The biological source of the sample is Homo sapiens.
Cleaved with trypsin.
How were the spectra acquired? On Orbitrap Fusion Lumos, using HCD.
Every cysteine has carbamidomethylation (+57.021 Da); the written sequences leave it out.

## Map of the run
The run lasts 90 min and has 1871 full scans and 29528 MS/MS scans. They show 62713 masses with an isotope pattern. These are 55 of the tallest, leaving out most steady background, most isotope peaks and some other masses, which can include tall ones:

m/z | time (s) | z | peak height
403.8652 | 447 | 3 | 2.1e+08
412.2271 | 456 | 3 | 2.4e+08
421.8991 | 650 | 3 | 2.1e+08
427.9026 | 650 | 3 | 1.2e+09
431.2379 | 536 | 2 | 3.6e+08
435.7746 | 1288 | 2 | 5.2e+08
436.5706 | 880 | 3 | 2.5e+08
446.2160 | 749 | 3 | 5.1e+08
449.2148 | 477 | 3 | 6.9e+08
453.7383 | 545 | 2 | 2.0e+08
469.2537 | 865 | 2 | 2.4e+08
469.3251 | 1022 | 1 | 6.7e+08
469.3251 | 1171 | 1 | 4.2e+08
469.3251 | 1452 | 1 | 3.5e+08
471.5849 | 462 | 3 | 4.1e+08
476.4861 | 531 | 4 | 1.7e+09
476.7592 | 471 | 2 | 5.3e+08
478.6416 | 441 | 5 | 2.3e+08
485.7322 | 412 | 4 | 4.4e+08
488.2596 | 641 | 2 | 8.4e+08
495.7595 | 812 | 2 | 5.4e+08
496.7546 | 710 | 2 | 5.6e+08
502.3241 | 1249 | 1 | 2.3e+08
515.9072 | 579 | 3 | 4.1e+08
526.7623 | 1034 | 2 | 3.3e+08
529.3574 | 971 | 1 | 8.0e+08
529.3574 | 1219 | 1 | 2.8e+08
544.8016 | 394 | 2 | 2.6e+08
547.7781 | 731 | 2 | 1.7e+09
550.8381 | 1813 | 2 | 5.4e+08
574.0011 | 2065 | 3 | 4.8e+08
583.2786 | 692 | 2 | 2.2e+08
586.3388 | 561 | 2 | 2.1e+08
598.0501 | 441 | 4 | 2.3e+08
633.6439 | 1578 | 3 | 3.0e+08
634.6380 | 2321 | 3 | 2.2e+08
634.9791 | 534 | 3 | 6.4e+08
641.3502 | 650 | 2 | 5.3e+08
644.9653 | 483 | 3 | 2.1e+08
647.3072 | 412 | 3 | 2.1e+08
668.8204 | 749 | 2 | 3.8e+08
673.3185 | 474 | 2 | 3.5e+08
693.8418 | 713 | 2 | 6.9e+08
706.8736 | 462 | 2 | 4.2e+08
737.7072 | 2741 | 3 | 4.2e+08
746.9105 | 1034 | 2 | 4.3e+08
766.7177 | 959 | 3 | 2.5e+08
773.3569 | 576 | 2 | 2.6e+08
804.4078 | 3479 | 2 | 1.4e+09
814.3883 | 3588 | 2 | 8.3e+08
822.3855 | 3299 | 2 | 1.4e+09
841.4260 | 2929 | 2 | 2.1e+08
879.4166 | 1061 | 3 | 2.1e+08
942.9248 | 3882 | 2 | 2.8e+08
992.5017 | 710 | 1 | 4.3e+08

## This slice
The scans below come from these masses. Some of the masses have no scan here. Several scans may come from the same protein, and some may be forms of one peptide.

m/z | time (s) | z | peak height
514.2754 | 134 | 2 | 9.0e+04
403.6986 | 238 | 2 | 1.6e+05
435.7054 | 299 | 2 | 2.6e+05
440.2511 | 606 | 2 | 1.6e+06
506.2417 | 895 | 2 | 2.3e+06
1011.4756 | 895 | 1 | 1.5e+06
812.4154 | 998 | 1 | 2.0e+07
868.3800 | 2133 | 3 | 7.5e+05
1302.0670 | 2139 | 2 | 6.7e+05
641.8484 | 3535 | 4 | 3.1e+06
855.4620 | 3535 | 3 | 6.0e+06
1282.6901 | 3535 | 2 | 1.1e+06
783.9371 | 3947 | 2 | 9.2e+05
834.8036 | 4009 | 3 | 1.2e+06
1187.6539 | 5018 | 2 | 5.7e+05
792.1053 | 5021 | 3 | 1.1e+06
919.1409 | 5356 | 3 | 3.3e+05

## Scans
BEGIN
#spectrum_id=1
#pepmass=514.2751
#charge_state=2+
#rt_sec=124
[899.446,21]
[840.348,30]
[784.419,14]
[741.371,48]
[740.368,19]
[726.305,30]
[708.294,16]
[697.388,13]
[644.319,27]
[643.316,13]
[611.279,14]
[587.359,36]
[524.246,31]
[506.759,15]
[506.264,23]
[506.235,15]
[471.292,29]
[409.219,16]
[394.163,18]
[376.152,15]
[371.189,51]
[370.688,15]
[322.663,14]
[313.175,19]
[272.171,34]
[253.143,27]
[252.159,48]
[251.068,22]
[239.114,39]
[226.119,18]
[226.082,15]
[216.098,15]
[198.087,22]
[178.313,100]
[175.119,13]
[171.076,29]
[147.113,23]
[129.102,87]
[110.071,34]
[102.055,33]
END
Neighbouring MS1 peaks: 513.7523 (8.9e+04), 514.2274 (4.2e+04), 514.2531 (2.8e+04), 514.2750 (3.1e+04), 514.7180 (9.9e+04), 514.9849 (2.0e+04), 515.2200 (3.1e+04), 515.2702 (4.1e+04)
Interpretation: KDSPEPQVK
Est. probability: 0.90
Runners-up: none found
Protein: Calmin (CLMN, Q96JQ2)
Matched peaks: 147.113 -> y1; 471.292 -> y4; 697.388 -> y6; 784.419 -> y7; 899.446 -> y8; 129.102 -> y1-H2O; 226.119 -> b2-H2O; 102.055 -> E immonium

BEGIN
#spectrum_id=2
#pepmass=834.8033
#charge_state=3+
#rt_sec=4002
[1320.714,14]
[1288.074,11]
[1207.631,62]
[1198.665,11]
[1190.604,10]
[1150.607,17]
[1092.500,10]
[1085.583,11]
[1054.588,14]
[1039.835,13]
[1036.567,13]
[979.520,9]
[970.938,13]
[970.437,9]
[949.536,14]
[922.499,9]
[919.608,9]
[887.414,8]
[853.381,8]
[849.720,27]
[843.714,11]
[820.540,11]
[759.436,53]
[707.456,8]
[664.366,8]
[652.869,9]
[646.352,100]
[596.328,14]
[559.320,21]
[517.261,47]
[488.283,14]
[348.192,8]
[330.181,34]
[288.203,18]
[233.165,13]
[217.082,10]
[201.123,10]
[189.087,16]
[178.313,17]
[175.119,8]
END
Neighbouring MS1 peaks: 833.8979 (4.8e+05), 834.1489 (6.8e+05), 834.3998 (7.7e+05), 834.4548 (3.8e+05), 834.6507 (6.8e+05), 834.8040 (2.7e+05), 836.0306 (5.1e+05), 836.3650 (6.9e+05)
Interpretation: KDIVTNNGVIHLIDQVLIPDSAK
Est. probability: 0.60
Runners-up: another sequence or form 0.40
Protein: Periostin (POSTN, Q15063), if the peptide is right
Matched peaks: 517.261 -> y5; 1085.583 -> y10; 1198.665 -> y11; 1054.588 -> b10; 596.328 -> b11++; 652.869 -> b12++; 201.123 -> y2-NH3
Probable co-eluting peptide: DTDSEEEIREAFRVFDKDGNGYISAAELR (4+), giving 175.119 -> y1; 217.082 -> b2; 288.203 -> y2; 488.283 -> y4; 559.320 -> y5; 646.352 -> y6; 759.436 -> y7; 922.499 -> y8; 979.520 -> y9

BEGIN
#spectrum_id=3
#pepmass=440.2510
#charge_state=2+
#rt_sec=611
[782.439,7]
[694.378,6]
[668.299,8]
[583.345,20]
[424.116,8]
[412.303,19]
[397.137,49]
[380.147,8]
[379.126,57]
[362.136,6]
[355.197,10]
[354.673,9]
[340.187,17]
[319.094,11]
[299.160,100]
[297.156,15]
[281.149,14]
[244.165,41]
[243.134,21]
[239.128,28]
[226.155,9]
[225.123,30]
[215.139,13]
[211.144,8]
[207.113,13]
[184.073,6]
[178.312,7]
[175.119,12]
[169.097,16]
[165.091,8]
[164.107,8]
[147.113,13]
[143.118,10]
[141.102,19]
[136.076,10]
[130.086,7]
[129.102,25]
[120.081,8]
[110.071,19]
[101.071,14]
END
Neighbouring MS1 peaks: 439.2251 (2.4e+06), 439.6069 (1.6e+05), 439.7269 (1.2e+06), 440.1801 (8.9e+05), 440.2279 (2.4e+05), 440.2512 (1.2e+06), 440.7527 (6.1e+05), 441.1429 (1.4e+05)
Interpretation: PAQPLEPK
Est. probability: 0.99
Runners-up: none found
Protein: Synaptojanin-1 (SYNJ1, O43426)
Matched peaks: 147.113 -> y1; 244.165 -> y2; 583.345 -> y5; 782.439 -> y7; 169.097 -> b2; 297.156 -> b3; 129.102 -> y1-H2O; 130.086 -> y1-NH3; 226.155 -> y2-H2O; 355.197 -> y3-H2O; 694.378 -> y6-NH3; 141.102 -> a2; 340.187 -> int. PLE; 101.071 -> Q immonium

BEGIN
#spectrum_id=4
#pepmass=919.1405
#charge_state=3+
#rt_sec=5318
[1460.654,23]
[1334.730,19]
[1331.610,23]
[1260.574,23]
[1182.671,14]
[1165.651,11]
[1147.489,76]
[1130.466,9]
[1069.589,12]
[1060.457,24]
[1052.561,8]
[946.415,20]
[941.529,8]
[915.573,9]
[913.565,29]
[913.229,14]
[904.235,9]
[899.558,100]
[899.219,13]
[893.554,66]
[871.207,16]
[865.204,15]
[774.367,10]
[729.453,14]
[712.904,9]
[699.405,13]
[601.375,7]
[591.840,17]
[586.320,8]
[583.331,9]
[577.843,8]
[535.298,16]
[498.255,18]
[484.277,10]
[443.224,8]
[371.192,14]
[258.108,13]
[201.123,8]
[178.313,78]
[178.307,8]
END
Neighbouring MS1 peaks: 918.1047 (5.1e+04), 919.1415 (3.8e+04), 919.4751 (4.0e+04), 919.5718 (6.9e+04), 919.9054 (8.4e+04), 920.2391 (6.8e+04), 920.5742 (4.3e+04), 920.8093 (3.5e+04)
Interpretation: QEIIKVTEQLIEAISNGDFESYTK
Est. probability: 0.99
Runners-up: none found
Protein: Calcium/calmodulin-dependent protein kinase type II subunit alpha (CAMK2A, Q9UQM7)
Matched peaks: 498.255 -> y4; 774.367 -> y6; 946.415 -> y8; 1060.457 -> y9; 1147.489 -> y10; 1260.574 -> y11; 1331.610 -> y12; 1460.654 -> y13; 258.108 -> b2; 371.192 -> b3; 484.277 -> b4; 941.529 -> b8; 1069.589 -> b9; 535.298 -> b9++; 1182.671 -> b10; 591.840 -> b10++; 712.904 -> b12++; 1130.466 -> y10-NH3; 1052.561 -> b9-NH3; 1165.651 -> b10-NH3; 583.331 -> b10-NH3++; 201.123 -> int. VT

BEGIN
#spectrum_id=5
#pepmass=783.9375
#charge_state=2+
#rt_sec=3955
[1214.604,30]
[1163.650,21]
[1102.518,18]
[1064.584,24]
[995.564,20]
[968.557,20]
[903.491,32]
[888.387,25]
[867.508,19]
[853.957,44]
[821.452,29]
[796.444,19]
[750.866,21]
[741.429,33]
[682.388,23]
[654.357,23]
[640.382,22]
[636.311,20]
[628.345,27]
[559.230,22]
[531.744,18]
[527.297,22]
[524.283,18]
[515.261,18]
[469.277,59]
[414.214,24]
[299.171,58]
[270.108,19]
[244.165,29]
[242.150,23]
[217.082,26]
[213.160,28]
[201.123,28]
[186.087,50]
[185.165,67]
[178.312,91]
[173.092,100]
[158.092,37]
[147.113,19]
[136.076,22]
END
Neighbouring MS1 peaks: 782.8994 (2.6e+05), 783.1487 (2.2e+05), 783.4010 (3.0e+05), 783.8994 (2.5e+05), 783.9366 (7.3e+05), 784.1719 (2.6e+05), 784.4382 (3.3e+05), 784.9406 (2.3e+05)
Interpretation: NALQNIILYHLTPG
Est. probability: 0.70
Runners-up: another sequence or form 0.30
Protein: Periostin (POSTN, Q15063), if the peptide is right
Matched peaks: 173.092 -> y2; 524.283 -> y5; 186.087 -> b2; 299.171 -> b3; 654.357 -> b6; 682.388 -> y12-H2O++; 158.092 -> a2; 414.214 -> int. LYH; 469.277 -> int. LQNI; 515.261 -> int. YHLT; 527.297 -> int. ILYH; 136.076 -> Y immonium

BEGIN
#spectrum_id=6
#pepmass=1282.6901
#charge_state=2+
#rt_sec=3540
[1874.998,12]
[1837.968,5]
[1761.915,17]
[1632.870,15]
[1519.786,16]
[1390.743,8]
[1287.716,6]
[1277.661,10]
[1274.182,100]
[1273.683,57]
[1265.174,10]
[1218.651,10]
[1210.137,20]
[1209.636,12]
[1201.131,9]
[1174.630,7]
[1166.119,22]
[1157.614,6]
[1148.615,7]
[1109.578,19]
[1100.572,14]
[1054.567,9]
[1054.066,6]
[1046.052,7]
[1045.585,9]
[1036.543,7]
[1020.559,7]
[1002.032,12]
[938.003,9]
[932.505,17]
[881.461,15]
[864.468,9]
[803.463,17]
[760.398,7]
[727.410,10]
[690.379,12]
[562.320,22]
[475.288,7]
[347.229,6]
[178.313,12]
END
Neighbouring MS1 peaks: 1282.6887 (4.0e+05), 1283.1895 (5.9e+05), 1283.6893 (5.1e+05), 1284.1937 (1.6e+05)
Interpretation: EVTQLRHGVQELEIELQSQLSK
Est. probability: 0.99
Runners-up: none found
Protein: Keratin, type I cytoskeletal 9 (KRT9, P35527) (or a close relative), a common contaminant
Matched peaks: 347.229 -> y3; 475.288 -> y4; 562.320 -> y5; 690.379 -> y6; 803.463 -> y7; 932.505 -> y8; 1045.585 -> y9; 1174.630 -> y10; 1287.716 -> y11; 1837.968 -> y16; 727.410 -> b6; 864.468 -> b7; 1020.559 -> b9; 1148.615 -> b10; 1277.661 -> b11; 1390.743 -> b12; 1519.786 -> b13; 760.398 -> b13++; 1632.870 -> b14; 1761.915 -> b15; 881.461 -> b15++; 1874.998 -> b16; 938.003 -> b16++; 1002.032 -> b17++; 1109.578 -> b19++; 1166.119 -> b20++; 1209.636 -> b21++; 1157.614 -> y10-NH3; 1036.543 -> b18-H2O++; 1100.572 -> b19-H2O++; 1201.131 -> b21-NH3++; 1273.683 -> prec-H2O++; 1274.182 -> prec-NH3++; 1210.137 -> b21++ isotope

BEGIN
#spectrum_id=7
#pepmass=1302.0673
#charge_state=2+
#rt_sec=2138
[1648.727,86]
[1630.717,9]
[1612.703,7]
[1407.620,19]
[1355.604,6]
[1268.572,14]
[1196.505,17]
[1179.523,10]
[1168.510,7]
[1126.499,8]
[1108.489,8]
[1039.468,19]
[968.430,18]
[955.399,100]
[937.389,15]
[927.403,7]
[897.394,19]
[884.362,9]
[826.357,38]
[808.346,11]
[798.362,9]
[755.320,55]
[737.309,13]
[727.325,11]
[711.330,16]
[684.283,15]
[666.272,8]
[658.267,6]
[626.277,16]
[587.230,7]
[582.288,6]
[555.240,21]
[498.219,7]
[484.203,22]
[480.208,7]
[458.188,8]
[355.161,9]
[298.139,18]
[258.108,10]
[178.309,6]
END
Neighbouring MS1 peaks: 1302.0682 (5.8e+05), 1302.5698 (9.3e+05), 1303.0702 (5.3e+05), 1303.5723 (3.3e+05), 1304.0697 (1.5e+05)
Interpretation: EAPAEGEAAEPGSPTAAEGEAASAASSTS
Est. probability: 0.90
Runners-up: none found
Protein: Myristoylated alanine-rich C-kinase substrate (MARCKS, P29966)
Matched peaks: 1407.620 -> y16; 1648.727 -> y19; 298.139 -> b3; 498.219 -> b5; 555.240 -> b6; 684.283 -> b7; 755.320 -> b8; 826.357 -> b9; 955.399 -> b10; 1196.505 -> b13; 1630.717 -> y19-H2O; 480.208 -> b5-H2O; 666.272 -> b7-H2O; 737.309 -> b8-H2O; 808.346 -> b9-H2O; 937.389 -> b10-H2O; 727.325 -> a8; 798.362 -> a9; 927.403 -> a10; 1168.510 -> a13; 258.108 -> int. AEG; 355.161 -> int. PAEG; 484.203 -> int. PAEGE

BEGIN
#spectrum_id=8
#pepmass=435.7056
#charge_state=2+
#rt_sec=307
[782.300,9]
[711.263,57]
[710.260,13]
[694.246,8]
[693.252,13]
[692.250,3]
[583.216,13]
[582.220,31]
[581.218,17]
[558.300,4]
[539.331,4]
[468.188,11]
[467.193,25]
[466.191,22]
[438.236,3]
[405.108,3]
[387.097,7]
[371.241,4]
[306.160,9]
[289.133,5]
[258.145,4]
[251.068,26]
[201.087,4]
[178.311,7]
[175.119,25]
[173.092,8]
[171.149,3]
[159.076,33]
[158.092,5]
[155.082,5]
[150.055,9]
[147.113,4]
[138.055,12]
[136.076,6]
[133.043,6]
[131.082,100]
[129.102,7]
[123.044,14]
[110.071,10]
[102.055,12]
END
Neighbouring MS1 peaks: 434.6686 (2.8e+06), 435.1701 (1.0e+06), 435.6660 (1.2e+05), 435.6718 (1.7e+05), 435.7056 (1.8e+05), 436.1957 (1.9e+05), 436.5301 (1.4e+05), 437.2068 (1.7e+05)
Interpretation: AM(ox)DVYQK
Est. probability: 0.90
Runners-up: none found
Protein: Stress-induced-phosphoprotein 1 (STIP1, P31948)
Matched peaks: 147.113 -> y1; 438.236 -> y3; 129.102 -> y1-H2O; 258.145 -> y2-NH3; 155.082 -> b2-CH4SO; 136.076 -> Y immonium

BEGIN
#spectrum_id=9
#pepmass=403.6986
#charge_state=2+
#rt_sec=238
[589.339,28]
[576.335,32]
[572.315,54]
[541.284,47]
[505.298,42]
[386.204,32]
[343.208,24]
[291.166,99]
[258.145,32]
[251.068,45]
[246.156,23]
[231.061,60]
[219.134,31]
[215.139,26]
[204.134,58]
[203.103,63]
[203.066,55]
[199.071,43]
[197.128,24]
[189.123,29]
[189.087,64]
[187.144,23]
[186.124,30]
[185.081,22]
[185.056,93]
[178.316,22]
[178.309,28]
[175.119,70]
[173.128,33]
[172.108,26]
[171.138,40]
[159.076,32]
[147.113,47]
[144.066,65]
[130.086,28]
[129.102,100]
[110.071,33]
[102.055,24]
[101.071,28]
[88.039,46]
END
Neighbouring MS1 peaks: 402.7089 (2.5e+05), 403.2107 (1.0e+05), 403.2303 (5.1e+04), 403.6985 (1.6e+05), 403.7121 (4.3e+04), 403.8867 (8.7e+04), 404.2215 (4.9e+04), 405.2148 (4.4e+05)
Interpretation: DDATLSGK
Est. probability: 0.99
Runners-up: none found
Protein: 28 kDa heat- and acid-stable phosphoprotein (PDAP1, Q13442)
Matched peaks: 147.113 -> y1; 204.134 -> y2; 291.166 -> y3; 505.298 -> y5; 576.335 -> y6; 231.061 -> b2; 129.102 -> y1-H2O; 130.086 -> y1-NH3; 186.124 -> y2-H2O; 88.039 -> a1; 203.066 -> a2; 258.145 -> int. LSG

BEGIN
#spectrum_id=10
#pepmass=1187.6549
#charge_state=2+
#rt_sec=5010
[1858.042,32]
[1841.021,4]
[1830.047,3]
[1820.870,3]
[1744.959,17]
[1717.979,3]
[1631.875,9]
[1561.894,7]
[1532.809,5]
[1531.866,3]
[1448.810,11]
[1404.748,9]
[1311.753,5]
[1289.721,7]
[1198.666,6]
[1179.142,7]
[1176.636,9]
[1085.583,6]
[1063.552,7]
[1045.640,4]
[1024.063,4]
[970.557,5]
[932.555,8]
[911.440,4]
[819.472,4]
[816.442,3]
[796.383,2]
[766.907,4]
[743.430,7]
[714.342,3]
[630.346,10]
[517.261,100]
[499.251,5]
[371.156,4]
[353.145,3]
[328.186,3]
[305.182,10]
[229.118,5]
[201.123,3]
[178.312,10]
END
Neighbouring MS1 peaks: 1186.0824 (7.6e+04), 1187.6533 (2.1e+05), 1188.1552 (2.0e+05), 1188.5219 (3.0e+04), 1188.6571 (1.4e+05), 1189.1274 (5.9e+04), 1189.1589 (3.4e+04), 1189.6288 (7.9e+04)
Interpretation: DIVTNNGVIHLIDQVLIPDSAK
Est. probability: 0.99
Runners-up: none found
Protein: Periostin (POSTN, Q15063)
Matched peaks: 305.182 -> y3; 517.261 -> y5; 630.346 -> y6; 743.430 -> y7; 970.557 -> y9; 1085.583 -> y10; 1198.666 -> y11; 1311.753 -> y12; 1448.810 -> y13; 1561.894 -> y14; 1717.979 -> y16; 1024.063 -> y19++; 229.118 -> b2; 328.186 -> b3; 714.342 -> b7; 1063.552 -> b10; 1176.636 -> b11; 1289.721 -> b12; 1404.748 -> b13; 1532.809 -> b14; 766.907 -> b14++; 1631.875 -> b15; 816.442 -> b15++; 1744.959 -> b16; 1858.042 -> b17; 499.251 -> y5-H2O; 796.383 -> b8-NH3; 1841.021 -> b17-NH3; 201.123 -> a2; 1830.047 -> a17; 1179.142 -> prec-NH3++; 371.156 -> int. PDSA

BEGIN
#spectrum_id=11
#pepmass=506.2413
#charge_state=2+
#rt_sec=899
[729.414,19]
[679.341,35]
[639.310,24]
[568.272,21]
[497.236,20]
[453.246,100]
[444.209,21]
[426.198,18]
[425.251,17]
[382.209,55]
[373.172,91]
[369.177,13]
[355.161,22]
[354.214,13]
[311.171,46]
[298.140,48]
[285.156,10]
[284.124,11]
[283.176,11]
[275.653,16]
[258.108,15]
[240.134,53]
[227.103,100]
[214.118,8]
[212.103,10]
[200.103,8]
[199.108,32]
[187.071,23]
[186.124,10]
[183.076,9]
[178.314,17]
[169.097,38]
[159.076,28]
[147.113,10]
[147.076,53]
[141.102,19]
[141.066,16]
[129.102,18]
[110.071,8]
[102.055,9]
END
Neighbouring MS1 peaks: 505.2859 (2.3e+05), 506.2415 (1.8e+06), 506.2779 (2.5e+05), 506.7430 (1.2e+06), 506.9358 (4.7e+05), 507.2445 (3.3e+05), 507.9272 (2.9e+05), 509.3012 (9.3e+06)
Interpretation: GEPAAAAAPEAG
Est. probability: 0.99
Runners-up: none found
Protein: Myristoylated alanine-rich C-kinase substrate (MARCKS, P29966)
Matched peaks: 147.076 -> y2; 373.172 -> y4; 444.209 -> y5; 187.071 -> b2; 284.124 -> b3; 355.161 -> b4; 426.198 -> b5; 497.236 -> b6; 568.272 -> b7; 639.310 -> b8; 258.108 -> y3-H2O; 159.076 -> a2; 214.118 -> int. AAA; 240.134 -> int. PAA; 285.156 -> int. AAAA; 298.140 -> int. EPA; 311.171 -> int. PAAA; 369.177 -> int. EPAA; 382.209 -> int. PAAAA; 453.246 -> int. PAAAAA; 102.055 -> E immonium

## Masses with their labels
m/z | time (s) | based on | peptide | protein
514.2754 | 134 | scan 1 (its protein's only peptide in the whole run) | KDSPEPQVK | CLMN (rests on one peptide)
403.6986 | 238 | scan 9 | DDATLSGK | PDAP1
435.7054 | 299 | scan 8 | AM(ox)DVYQK | STIP1
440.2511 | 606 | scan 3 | PAQPLEPK | SYNJ1
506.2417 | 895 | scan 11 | GEPAAAAAPEAG | MARCKS
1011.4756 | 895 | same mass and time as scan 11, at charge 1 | GEPAAAAAPEAG | MARCKS
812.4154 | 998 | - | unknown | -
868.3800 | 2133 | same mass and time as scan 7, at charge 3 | EAPAEGEAAEPGSPTAAEGEAASAASSTS | MARCKS
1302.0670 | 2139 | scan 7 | EAPAEGEAAEPGSPTAAEGEAASAASSTS | MARCKS
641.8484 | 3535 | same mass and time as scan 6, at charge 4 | EVTQLRHGVQELEIELQSQLSK | KRT9 (or a close relative), a contaminant
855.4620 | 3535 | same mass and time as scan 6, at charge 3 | EVTQLRHGVQELEIELQSQLSK | KRT9 (or a close relative), a contaminant
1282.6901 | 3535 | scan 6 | EVTQLRHGVQELEIELQSQLSK | KRT9 (or a close relative), a contaminant
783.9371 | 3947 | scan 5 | NALQNIILYHLTPG (uncertain) | POSTN, if the peptide is right
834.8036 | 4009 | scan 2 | KDIVTNNGVIHLIDQVLIPDSAK (uncertain) | POSTN, if the peptide is right
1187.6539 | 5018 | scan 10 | DIVTNNGVIHLIDQVLIPDSAK | POSTN
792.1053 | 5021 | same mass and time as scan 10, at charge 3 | DIVTNNGVIHLIDQVLIPDSAK | POSTN
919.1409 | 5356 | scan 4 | QEIIKVTEQLIEAISNGDFESYTK | CAMK2A

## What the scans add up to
- Scans 7 and 11: 2 peptides of Myristoylated alanine-rich C-kinase substrate (MARCKS, P29966). These scans cover residues 88-99 and 106-134 of its 332 residues.